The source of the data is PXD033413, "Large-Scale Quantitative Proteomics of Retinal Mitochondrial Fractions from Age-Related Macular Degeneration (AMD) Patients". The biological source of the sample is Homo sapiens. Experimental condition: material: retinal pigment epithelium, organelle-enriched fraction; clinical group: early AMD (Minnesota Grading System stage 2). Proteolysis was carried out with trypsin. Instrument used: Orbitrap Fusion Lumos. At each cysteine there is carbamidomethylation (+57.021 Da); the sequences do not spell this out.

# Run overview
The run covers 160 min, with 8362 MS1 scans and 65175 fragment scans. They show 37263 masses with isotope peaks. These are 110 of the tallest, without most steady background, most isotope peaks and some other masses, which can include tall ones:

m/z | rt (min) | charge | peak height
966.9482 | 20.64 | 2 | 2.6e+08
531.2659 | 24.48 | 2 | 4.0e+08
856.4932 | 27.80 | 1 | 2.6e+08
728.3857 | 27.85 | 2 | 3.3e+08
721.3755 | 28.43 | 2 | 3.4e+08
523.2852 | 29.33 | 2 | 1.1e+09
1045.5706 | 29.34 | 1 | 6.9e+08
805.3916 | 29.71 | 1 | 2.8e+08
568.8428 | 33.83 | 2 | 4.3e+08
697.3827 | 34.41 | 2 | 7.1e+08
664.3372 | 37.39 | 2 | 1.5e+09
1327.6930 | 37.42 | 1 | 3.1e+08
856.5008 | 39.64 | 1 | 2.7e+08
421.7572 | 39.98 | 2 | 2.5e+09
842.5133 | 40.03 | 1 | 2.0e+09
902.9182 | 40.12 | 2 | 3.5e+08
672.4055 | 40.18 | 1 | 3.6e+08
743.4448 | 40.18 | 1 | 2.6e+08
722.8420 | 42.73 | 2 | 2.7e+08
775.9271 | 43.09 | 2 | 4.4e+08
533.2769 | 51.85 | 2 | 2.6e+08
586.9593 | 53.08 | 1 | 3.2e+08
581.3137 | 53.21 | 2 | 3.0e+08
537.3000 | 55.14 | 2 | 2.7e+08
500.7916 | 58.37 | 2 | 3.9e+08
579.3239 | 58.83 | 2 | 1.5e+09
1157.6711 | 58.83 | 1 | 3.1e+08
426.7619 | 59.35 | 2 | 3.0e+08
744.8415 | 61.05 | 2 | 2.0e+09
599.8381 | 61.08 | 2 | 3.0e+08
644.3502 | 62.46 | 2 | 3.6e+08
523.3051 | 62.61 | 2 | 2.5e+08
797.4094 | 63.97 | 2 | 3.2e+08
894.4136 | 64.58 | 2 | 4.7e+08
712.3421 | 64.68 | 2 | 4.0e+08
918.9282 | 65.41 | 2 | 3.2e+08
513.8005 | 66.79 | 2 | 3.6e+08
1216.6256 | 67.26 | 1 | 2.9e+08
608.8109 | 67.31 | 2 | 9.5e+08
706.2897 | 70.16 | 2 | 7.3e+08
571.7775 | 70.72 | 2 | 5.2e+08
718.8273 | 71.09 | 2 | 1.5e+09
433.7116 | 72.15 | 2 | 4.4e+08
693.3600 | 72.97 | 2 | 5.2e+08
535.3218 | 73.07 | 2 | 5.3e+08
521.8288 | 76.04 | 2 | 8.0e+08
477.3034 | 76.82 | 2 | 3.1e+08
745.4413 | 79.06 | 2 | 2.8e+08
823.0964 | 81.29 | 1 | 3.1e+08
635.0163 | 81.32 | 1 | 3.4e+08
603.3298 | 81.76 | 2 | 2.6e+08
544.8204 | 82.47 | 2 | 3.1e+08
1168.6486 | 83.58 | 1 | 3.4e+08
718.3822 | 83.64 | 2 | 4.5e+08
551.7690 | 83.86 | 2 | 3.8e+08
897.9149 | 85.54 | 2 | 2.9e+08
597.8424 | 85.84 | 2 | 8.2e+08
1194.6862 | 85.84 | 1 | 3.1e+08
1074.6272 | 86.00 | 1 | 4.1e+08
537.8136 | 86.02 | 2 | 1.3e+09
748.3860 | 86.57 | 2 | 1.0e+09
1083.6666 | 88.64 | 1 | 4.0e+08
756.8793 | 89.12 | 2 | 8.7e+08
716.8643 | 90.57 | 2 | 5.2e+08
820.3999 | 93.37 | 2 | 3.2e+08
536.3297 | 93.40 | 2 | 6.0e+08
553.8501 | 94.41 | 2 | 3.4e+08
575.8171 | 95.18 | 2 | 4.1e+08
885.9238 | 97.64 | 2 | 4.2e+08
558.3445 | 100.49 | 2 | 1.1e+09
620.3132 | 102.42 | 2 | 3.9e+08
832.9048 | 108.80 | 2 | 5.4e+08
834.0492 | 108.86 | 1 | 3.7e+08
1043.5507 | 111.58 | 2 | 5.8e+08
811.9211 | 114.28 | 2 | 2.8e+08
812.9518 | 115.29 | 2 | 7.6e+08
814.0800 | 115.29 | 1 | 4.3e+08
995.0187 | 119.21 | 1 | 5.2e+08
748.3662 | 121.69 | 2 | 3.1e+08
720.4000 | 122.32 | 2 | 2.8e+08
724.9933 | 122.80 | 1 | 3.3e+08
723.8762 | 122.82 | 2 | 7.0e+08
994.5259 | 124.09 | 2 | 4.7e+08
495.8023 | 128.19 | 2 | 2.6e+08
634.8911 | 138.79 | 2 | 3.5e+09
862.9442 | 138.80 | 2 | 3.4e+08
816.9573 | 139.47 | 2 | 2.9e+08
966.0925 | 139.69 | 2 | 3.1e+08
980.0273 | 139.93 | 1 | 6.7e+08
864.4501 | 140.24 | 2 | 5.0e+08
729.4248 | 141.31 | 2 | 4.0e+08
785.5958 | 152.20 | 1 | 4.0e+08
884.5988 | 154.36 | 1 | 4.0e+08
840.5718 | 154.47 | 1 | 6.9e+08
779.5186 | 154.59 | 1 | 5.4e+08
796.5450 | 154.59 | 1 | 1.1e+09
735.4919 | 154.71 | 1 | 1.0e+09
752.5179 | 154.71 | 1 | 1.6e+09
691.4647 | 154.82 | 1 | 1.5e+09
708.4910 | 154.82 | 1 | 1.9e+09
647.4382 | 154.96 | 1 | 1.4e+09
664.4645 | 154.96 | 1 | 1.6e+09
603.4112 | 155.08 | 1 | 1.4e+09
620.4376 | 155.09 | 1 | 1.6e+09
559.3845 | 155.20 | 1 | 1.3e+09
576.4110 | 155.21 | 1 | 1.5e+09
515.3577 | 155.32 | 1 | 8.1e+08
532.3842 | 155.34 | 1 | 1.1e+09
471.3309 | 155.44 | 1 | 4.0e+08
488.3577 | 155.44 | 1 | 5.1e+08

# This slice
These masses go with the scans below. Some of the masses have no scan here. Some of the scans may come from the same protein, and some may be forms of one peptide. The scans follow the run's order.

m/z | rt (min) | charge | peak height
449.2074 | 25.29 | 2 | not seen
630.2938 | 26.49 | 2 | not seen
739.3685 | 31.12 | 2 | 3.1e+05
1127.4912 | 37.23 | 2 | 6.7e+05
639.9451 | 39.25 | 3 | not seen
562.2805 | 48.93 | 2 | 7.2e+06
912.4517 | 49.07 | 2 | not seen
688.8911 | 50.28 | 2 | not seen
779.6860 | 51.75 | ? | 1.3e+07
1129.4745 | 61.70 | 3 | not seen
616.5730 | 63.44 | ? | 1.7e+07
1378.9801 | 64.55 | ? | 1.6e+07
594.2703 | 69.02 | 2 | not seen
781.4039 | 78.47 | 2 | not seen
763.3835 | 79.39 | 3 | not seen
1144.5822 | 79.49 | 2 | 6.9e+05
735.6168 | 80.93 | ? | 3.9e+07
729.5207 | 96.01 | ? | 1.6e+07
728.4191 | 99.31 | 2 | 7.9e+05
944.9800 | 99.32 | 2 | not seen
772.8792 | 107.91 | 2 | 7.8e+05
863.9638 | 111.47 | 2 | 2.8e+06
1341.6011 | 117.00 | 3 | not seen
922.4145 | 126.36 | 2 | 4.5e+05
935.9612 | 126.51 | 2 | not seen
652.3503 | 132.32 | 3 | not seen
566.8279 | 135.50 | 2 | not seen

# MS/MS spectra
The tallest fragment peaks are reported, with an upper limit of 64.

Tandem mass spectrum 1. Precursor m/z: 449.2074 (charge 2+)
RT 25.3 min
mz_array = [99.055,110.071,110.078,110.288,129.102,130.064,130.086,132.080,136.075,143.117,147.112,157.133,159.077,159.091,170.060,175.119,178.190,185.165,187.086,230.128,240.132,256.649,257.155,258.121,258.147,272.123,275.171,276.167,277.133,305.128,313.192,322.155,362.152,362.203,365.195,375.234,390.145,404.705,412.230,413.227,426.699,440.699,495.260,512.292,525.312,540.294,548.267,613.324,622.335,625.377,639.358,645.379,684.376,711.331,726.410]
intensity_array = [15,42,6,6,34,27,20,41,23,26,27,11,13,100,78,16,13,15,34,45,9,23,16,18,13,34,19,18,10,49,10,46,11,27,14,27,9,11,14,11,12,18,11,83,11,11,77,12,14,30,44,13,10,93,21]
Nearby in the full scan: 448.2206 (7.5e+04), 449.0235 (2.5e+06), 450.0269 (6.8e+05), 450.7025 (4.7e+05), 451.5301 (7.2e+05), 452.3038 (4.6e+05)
What each peak is: y1 +K (147.112); y2 +Q (275.171); y3 +S (362.203); y5 +GE (548.267); y6 +Y (711.331); y1-H2O (129.102); y1-NH3 (130.086); y2-NH3 (258.147); a2 (322.155); p-NH3 2+ (440.699); imm Y (136.075); imm W (159.091)
Candidate sequences:
1. WYGESQK 99%

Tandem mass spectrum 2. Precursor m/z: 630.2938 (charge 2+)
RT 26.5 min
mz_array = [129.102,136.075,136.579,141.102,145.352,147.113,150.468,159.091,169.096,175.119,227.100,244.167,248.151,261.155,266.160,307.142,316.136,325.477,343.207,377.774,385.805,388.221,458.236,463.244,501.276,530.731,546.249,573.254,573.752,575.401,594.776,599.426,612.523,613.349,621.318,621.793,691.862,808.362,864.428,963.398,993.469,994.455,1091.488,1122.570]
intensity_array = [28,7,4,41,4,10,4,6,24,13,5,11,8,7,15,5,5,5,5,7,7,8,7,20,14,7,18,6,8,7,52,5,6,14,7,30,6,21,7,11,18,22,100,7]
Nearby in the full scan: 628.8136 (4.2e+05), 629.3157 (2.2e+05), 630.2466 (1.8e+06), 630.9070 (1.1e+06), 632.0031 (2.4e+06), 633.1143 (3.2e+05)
What each peak is: y1 +K (147.113); y3 +CR (463.244); y6 +TED (808.362); y8 +PW (1091.488); y8 2+ (546.249); y9 2+ +P (594.776); b2 +AP (169.096); y1-H2O (129.102); a2 (141.102); imm W (159.091)
Candidate sequences:
1. APPWTEDCRK 99%

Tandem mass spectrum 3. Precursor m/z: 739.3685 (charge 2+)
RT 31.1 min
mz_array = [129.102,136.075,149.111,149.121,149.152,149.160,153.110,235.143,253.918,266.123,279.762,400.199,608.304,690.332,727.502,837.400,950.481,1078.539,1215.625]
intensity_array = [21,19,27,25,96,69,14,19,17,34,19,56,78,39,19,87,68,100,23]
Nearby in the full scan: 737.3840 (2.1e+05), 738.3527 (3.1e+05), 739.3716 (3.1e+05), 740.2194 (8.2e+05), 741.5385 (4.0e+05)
What each peak is: y5 (690.332); y6 +F (837.400); y7 +L (950.481); y8 +Q (1078.539); y9 2+ +H (608.304); b3 +YVH (400.199); a2 (235.143); internal HQ (266.123); imm Y (136.075)
Candidate sequences:
1. YVHQLFSQHYR 99%

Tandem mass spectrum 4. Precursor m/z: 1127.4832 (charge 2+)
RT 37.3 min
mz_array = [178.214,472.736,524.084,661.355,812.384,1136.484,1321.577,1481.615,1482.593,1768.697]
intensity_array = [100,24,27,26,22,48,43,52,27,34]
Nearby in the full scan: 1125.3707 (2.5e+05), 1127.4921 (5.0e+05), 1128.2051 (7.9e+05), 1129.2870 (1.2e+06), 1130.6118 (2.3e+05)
What each peak is: y14 (1136.484); y17 +GGA (1321.577); y18 +C (1481.615); y21 +SEA (1768.697)
Candidate sequences:
1. SLDGLSEACGGAGSSGSAESGAGGGR 60%
2. another sequence or form 40%

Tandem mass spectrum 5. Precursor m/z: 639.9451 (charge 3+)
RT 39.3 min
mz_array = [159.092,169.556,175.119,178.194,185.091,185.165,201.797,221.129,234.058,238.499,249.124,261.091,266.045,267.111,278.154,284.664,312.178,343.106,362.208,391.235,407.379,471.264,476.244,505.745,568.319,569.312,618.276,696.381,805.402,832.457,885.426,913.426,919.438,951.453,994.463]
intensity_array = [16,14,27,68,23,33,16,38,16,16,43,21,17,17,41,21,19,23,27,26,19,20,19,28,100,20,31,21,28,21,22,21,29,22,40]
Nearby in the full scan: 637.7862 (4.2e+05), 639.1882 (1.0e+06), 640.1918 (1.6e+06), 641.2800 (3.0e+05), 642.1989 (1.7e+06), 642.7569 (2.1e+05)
What each peak is: y1 +R (175.119); y4 +PAQ (471.264); y5 +P (568.319); y5 2+ (284.664); y6 +Q (696.381); y8 +GC (913.426); y9 2+ +P (505.745); b3-H2O (343.106)
Candidate sequences:
1. EACMEISSPGCQPPAQR 90%

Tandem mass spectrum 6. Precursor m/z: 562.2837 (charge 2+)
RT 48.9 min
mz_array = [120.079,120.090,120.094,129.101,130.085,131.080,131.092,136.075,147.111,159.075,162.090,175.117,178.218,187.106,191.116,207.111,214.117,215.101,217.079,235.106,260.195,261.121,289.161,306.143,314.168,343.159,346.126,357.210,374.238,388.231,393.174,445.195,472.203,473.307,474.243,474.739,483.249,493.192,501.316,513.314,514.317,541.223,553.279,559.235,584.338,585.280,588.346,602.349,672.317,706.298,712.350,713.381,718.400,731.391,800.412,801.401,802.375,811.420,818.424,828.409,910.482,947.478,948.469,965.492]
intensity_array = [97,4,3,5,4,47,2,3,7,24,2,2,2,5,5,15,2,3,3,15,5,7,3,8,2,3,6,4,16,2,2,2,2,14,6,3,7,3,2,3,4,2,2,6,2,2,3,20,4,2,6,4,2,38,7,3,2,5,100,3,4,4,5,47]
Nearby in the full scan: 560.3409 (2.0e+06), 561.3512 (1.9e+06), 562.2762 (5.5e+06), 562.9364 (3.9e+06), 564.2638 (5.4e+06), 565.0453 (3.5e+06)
What each peak is: y1 +K (147.111); y2 +I (260.195); y3 +N (374.238); y4 +V (473.307); y5 +E (602.349); y6 +E (731.391); y7 +S (818.424); y8 +F (965.492); y8 2+ (483.249); b2 +SA (159.075); b3 +F (306.143); b4 +S (393.174); y1-H2O (129.101); y1-NH3 (130.085); y3-NH3 (357.210); y5-H2O (584.338); y6-H2O (713.381); y7-H2O (800.412); y7-NH3 (801.401); y8-H2O (947.478); y8-NH3 (948.469); y8-H2O 2+ (474.243); y8-NH3 2+ (474.739); a2 (131.080); p-H2O 2+ (553.279); internal FS-CO (207.111); internal VN (214.117); internal SE (217.079); internal FS (235.106); internal EVN (343.159); internal SEE (346.126); internal EEVN (472.203); internal FSEE (493.192); imm F (120.079)
Candidate sequences:
1. SAFSEEVNIK 99%

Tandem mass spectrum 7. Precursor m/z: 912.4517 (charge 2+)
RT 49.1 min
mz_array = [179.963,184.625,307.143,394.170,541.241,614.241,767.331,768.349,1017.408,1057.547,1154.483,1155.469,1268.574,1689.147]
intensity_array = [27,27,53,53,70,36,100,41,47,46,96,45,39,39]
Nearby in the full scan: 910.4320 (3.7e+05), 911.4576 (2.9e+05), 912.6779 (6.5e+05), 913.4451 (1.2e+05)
What each peak is: y2 +CK (307.143); y3 +S (394.170); y4 +F (541.241); y6 +PE (767.331); y8 +SY (1017.408); y9 +H (1154.483); b9 (1057.547)
Candidate sequences:
1. KVESIIHSYPEFSCK 90%

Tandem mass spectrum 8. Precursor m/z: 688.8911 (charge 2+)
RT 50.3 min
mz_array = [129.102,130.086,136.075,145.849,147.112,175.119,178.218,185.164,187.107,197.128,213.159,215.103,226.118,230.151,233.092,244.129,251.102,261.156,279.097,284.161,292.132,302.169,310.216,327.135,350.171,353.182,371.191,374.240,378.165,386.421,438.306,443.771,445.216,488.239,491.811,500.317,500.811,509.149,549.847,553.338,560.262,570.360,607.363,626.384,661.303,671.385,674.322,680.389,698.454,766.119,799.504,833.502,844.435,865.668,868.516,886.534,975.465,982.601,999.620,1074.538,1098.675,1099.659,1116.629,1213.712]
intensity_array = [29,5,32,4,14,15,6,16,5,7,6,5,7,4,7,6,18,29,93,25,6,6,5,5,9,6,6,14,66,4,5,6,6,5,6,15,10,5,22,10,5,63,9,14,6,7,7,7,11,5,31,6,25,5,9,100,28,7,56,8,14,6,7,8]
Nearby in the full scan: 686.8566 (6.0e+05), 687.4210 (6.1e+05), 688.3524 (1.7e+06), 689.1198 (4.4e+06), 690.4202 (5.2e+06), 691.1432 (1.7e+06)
What each peak is: y1 +K (147.112); y2 +N (261.156); y3 +L (374.240); y5 +PV (570.360); y6 +K (698.454); y7 +T (799.504); y8 +S (886.534); y8 2+ (443.771); y9 +L (999.620); y9 2+ (500.317); y10 2+ +V (549.847); y11 +D (1213.712); y11 2+ (607.363); b2 +YD (279.097); b3 +V (378.165); b10 (1116.629); y1-H2O (129.102); y1-NH3 (130.086); y2-NH3 (244.129); y5-NH3 (553.338); y8-H2O (868.516); y9-NH3 (982.601); a2 (251.102); a3 (350.171); internal VL-CO (185.164); internal DV-CO (187.107); internal PV (197.128); internal VL (213.159); internal DV (215.103); internal TK (230.151); internal LST-H2O (284.161); internal LST (302.169); internal KPVL (438.306); imm Y (136.075)
Candidate sequences:
1. YDVLSTKPVLNK 99%

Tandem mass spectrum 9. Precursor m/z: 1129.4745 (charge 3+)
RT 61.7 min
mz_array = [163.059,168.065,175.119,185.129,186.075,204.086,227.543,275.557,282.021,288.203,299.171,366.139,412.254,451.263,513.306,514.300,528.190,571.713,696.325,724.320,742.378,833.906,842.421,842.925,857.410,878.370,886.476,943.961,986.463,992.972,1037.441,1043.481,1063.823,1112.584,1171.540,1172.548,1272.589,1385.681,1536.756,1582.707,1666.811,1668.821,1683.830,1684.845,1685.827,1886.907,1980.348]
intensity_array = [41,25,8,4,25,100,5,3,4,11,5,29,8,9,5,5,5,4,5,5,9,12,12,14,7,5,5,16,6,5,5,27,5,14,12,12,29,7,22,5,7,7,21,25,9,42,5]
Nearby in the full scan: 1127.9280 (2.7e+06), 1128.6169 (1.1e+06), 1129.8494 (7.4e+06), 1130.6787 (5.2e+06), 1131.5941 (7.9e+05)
What each peak is: y1 +R (175.119); y2 +L (288.203); y3 +Y (451.263); y5 +QY (742.378); y6 +D (857.410); y7 +E (986.463); y8 +G (1043.481); y9 +Q (1171.540); y10 +T (1272.589); y11 +L (1385.681); b2 +LA (185.129); b3 +N (299.171); b4 +L (412.254); b5 +T (513.306); ox HexNAc-2H2O (168.065); ox HexNAc-H2O (186.075); ox HexNAc (204.086); ox HexHexNAc (366.139); ox Hex2HexNAc (528.190); Y0 2+ (842.421); Y1 2+ (943.961); Y0 (1683.830); Y1 (1886.907); Y0 2+ iso1 (842.925); y9 iso1 (1172.548); Y0 iso1 (1684.845)
Candidate sequences:
1. LAN[+1702.5813]LTQGEDQYYLR 90%

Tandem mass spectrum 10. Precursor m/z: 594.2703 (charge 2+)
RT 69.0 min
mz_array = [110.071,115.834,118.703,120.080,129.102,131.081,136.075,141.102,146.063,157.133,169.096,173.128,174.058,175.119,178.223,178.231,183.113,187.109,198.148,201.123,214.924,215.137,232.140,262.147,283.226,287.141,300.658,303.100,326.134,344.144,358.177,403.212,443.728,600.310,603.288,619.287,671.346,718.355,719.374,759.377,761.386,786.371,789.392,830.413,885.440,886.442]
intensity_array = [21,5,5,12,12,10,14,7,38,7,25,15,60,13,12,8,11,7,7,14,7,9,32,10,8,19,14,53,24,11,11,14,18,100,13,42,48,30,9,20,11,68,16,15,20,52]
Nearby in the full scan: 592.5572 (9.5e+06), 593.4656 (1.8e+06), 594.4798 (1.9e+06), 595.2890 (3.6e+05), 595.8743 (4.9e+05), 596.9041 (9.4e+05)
What each peak is: y1 +R (175.119); y2 +G (232.140); y6 (600.310); y6 2+ (300.658); y7 +A (671.346); y8 +D (786.371); y9 +V (885.440); b1 +[+42.0106]-M (174.058); b2 +E (303.100); a1 (146.063); internal AP-CO (141.102); internal AP (169.096); internal EVD-H2O (326.134); internal EVD (344.144)
Candidate sequences:
1. [+42.0106]-MEVDAPGVDGR 99%

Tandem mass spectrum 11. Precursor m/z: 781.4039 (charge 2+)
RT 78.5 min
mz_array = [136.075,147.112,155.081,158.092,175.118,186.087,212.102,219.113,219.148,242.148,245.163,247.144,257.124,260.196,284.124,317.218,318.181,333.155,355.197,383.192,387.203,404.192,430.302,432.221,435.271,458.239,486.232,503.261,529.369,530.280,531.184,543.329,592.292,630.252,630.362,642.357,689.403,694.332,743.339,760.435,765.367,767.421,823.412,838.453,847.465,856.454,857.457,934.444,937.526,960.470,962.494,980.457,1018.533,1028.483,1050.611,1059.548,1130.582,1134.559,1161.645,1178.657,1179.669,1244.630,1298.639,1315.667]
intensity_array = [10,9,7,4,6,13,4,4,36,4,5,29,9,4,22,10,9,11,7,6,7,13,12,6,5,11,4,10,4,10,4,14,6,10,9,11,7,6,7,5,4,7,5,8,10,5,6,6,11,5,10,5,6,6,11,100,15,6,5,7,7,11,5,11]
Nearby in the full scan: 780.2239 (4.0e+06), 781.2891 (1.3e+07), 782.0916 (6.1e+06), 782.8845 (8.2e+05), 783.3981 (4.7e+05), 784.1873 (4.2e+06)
What each peak is: y1 +K (147.112); y2 +L (260.196); y3 +G (317.218); y4 +I (430.302); y5 +V (529.369); y6 +C (689.403); y7 +A (760.435); y8 +S (847.465); y9 +D (962.494); y10 +P (1059.548); y10 2+ (530.280); y11 +A (1130.582); y12 +N (1244.630); y13 +A (1315.667); b2 +VF (247.144); b3 +A (318.181); b4 +N (432.221); b5 +A (503.261); y13-NH3 (1298.639); b5-NH3 (486.232); a2 (219.148); internal AN-CO (158.092); internal AN (186.087); internal FA (219.113); internal ANA (257.124); internal FAN (333.155); internal FANA (404.192); internal PDSAC (531.184); internal PDSACV (630.252)
Candidate sequences:
1. VFANAPDSACVIGLK 99%
Further peaks fit a co-eluting peptide: GPEVQLVAHSPWLK, charge 2, m/z 780.93; its peaks: b2 (155.081); b3 (284.124); b4 (383.192); y4 (543.329); y5 (630.362); y6 (767.421); y7 (838.453); y8 (937.526); b10 (1018.533); y9 (1050.611)

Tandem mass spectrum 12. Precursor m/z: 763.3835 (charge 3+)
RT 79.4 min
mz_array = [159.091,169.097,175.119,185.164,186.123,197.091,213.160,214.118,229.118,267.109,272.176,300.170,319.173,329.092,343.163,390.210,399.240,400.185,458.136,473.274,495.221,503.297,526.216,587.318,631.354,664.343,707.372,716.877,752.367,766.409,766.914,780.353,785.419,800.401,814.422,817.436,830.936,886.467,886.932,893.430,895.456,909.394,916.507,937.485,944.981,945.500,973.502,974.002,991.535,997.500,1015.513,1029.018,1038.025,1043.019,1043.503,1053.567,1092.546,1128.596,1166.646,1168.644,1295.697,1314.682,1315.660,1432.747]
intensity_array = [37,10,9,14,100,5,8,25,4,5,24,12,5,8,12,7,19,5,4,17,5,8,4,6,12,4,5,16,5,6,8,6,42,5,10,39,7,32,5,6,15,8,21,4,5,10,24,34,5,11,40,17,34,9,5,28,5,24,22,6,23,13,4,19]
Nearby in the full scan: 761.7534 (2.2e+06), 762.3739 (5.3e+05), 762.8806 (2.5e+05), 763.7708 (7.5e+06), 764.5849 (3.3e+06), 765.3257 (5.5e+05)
What each peak is: y1 +R (175.119); y3 +GS (319.173); y4 +A (390.210); y5 +L (503.297); y6 +Q (631.354); y7 +W (817.436); y8 +V (916.507); y9 +H (1053.567); y10 +L (1166.646); y11 +E (1295.697); y12 +H (1432.747); y12 2+ (716.877); y13 2+ +V (766.409); y14 2+ +E (830.936); y15 2+ +E (895.456); y16 2+ +V (944.981); y17 2+ +G (973.502); y18 2+ +E (1038.025); b2 +NV (214.118); b3 +E (343.163); b4 +G (400.185); b15 2+ (893.430); y7-NH3 (800.401); y15-NH3 2+ (886.932); y18-H2O 2+ (1029.018); b2-NH3 (197.091); a2 (186.123); internal VE (229.118); internal HE (267.109); internal EEVH (495.221); imm W (159.091); y13 2+ iso1 (766.914); y17 2+ iso1 (974.002)
Candidate sequences:
1. NVEGVEEVHELHVWQLAGSR 99%
Further peaks fit a co-eluting peptide: LVWIETPTNPTQK, charge 2, m/z 763.91; its peaks: b2 (213.160); b3 (399.240); y4 (473.274); y5 (587.318); y7 (785.419); y8 (886.467); y9 (1015.513); y10 (1128.596)

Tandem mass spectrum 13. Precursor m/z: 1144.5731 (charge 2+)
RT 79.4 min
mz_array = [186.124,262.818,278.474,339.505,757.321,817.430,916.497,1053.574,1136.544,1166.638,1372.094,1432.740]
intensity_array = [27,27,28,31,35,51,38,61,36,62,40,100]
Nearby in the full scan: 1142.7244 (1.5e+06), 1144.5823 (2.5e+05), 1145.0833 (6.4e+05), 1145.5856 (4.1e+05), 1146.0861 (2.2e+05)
The same neutral mass as scan 12, in a different charge state and at about the same time. The peaks in common include scan 12's y7, y8, y10 and y12.
What each peak is: y7 (817.430); y8 +V (916.497); y10 +LH (1166.638); y12 +HE (1432.740); a2 (186.124)
Candidate sequences:
1. NVEGVEEVHELHVWQLAGSR 90%

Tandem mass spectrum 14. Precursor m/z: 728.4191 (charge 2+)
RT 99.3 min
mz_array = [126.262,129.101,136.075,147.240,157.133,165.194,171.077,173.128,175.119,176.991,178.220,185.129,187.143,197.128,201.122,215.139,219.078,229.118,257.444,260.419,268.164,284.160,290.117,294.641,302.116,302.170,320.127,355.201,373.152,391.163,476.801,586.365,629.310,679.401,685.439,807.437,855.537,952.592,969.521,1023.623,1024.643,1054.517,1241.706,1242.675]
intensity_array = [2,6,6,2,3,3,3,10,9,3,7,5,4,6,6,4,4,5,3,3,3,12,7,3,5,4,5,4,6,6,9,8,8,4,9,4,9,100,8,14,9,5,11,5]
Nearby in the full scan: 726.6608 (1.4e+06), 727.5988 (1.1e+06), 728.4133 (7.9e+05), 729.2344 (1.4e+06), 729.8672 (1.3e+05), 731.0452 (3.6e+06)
What each peak is: y1 +R (175.119); y5 (586.365); y6 +V (685.439); y8 +GL (855.537); y9 +P (952.592); y9 2+ (476.801); y10 +A (1023.623); y12 +SM (1241.706); b2 +LT (215.139); b3 +S (302.170); b2-H2O (197.128); b3-H2O (284.160); a2 (187.143); internal SM (219.078); internal PGL (268.164); internal SMA (290.117); internal TSM-H2O (302.116); internal TSM (320.127); internal TSMA (391.163)
Candidate sequences:
1. LTSMAPGLVIQAVR 99%

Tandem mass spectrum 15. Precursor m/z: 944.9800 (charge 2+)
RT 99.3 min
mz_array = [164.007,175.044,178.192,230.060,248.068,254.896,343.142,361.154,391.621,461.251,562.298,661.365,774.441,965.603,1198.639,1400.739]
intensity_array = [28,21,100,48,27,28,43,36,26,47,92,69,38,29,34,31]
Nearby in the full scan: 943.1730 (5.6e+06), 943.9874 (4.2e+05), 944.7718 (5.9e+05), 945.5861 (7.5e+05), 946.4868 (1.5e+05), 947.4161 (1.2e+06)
What each peak is: y3 +WQK (461.251); y4 +T (562.298); y5 +V (661.365); y6 +I (774.441); y12 (1400.739); b2 +CS (248.068); b3 +L (361.154); y10-NH3 (1198.639); b2-H2O (230.060); b3-H2O (343.142)
Candidate sequences:
1. CSLQNAQEALIVTWQK 90%

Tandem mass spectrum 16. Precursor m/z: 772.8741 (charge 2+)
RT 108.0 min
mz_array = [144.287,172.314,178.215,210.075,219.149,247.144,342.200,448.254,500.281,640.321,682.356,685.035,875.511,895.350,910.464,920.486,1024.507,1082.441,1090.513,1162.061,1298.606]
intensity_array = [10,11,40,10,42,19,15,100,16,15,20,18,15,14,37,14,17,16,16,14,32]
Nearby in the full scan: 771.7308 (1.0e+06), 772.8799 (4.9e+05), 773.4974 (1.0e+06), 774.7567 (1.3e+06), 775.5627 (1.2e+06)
What each peak is: y4 (448.254); y6 +YA (682.356); y8 +EV (910.464); y11 +DCI (1298.606); b2 +VF (247.144); a2 (219.149); internal IEV (342.200)
Candidate sequences:
1. VFDCIEVYAPGFK 90%

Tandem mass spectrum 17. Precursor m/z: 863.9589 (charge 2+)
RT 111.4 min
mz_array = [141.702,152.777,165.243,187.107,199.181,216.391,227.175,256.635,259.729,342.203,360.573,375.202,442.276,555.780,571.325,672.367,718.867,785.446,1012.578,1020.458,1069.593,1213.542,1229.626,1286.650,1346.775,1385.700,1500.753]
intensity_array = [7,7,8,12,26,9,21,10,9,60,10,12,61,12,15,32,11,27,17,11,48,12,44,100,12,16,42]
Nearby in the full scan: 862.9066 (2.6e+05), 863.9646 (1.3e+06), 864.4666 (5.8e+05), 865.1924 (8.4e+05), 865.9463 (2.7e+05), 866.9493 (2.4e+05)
What each peak is: y4 (442.276); y5 +E (571.325); y6 +T (672.367); y7 +L (785.446); y10 +GGL (1012.578); y11 +G (1069.593); y12 +C (1229.626); y13 +G (1286.650); y14 +V (1385.700); y15 +D (1500.753); b2 +IL (227.175); b3 +D (342.203); a2 (199.181)
Candidate sequences:
1. ILDVGCGGGLLTEPLGR 99%

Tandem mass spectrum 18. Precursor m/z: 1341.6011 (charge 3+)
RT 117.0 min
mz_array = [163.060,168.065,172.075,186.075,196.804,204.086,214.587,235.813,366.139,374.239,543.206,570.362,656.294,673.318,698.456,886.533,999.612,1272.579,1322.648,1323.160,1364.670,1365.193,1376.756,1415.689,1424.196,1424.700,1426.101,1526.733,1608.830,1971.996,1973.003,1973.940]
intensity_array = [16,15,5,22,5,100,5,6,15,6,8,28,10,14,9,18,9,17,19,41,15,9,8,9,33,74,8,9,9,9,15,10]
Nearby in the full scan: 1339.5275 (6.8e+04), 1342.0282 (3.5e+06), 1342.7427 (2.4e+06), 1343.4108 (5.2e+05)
What each peak is: y3 +LNK (374.239); y5 +PV (570.362); y6 +K (698.456); y8 +ST (886.533); y9 +L (999.612); y12 +YDV (1376.756); y17 (1971.996); b6 (673.318); b5-NH3 (543.206); b6-NH3 (656.294); ox HexNAc-2H2O (168.065); ox HexNAc-H2O (186.075); ox HexNAc (204.086); ox HexHexNAc (366.139); Y0 2+ (1322.648); Y1 2+ (1424.196); Y0 2+ iso1 (1323.160); Y1 2+ iso1 (1424.700); y17 iso1 (1973.003)
Candidate sequences:
1. TSQEN[+1378.4757]ISFETMYDVLSTKPVLNK 90%

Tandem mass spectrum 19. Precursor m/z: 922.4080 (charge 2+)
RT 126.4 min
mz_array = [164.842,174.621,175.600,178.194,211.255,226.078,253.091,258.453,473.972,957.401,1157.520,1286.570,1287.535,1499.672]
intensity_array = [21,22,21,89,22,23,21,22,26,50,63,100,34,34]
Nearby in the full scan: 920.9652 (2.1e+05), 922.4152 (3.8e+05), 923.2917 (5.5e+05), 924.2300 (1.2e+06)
What each peak is: y7 (957.401); y9 +SI (1157.520); y10 +E (1286.570); y12 +NV (1499.672)
Candidate sequences:
1. ESQNVESIFMCLACR 90%

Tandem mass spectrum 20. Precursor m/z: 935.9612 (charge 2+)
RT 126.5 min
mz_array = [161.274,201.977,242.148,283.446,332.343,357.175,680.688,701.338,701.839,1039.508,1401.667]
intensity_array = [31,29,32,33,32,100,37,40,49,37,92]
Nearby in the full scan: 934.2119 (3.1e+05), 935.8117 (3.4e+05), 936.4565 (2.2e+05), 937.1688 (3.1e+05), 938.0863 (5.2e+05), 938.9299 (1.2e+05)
What each peak is: y12 (1401.667); y12 2+ (701.338); b2 +LQ (242.148); b3 +D (357.175); y12 2+ iso1 (701.839)
Candidate sequences:
1. LQDLPPCWGLDIVCGK 60%
2. another sequence or form 40%

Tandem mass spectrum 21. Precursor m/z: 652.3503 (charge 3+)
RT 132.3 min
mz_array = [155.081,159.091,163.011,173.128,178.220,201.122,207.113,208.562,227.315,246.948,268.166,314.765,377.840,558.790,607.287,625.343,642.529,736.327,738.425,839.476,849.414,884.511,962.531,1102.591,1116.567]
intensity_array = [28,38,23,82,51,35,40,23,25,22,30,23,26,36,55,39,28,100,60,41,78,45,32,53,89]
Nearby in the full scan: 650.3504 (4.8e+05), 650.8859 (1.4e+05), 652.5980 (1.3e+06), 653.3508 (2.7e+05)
What each peak is: y5 (607.287); y6 +E (736.327); y7 +L (849.414); y10 +PGL (1116.567); y10 2+ (558.790); b5 (625.343); b6 +L (738.425); b7 +T (839.476); internal PG (155.081); internal PGL (268.166)
Candidate sequences:
1. HLNLFLTPGLLEAETMR 90%

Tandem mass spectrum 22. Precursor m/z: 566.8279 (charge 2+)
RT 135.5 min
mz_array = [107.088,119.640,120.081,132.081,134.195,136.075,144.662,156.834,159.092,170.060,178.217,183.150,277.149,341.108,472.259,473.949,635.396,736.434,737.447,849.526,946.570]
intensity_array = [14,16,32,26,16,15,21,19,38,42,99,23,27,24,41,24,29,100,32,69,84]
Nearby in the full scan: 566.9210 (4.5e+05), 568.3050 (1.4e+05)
What each peak is: y5 (635.396); y6 +T (736.434); y7 +I (849.526); y8 +P (946.570); imm F (120.081); imm W (159.092)
Candidate sequences:
1. WPITILSFR 99%

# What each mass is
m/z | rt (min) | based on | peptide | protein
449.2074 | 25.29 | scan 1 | WYGESQK | ATAD1
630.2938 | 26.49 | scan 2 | APPWTEDCRK | ASAH1
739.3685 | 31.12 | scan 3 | YVHQLFSQHYR | RAB32
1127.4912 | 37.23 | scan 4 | SLDGLSEACGGAGSSGSAESGAGGGR (uncertain) | BORCS6, if the peptide is right
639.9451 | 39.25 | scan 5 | EACMEISSPGCQPPAQR | PMEL
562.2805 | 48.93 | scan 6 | SAFSEEVNIK | FLOT2
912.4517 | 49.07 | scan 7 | KVESIIHSYPEFSCK | ACOX2
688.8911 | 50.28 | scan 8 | YDVLSTKPVLNK | ASAH1
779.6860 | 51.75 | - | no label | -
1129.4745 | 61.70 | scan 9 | LAN[+1702.5813]LTQGEDQYYLR | CLU
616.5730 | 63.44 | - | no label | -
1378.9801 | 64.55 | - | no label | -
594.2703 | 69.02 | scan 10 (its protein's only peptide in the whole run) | [+42.0106]-MEVDAPGVDGR | ARLN (rests on one peptide)
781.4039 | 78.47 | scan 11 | VFANAPDSACVIGLK | PFKL
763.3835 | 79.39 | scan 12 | NVEGVEEVHELHVWQLAGSR | SLC30A1
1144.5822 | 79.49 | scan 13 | NVEGVEEVHELHVWQLAGSR | SLC30A1
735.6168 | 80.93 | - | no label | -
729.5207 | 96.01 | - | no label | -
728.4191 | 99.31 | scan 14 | LTSMAPGLVIQAVR | ERLIN2
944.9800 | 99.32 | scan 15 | CSLQNAQEALIVTWQK | CD200
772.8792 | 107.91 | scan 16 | VFDCIEVYAPGFK | PYROXD2
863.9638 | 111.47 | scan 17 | ILDVGCGGGLLTEPLGR | COQ3
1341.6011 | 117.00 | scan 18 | TSQEN[+1378.4757]ISFETMYDVLSTKPVLNK | ASAH1
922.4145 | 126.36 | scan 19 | ESQNVESIFMCLACR | RAB33A
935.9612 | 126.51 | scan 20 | LQDLPPCWGLDIVCGK (uncertain) | BLTP1, if the peptide is right
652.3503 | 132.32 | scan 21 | HLNLFLTPGLLEAETMR | ITPR2
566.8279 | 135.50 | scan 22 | WPITILSFR | MYRF

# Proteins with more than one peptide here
- Scans 2, 8 and 18: 3 peptides of Acid ceramidase (ASAH1, Q13510). These scans cover residues 24-33 and 344-366 of its 395 residues.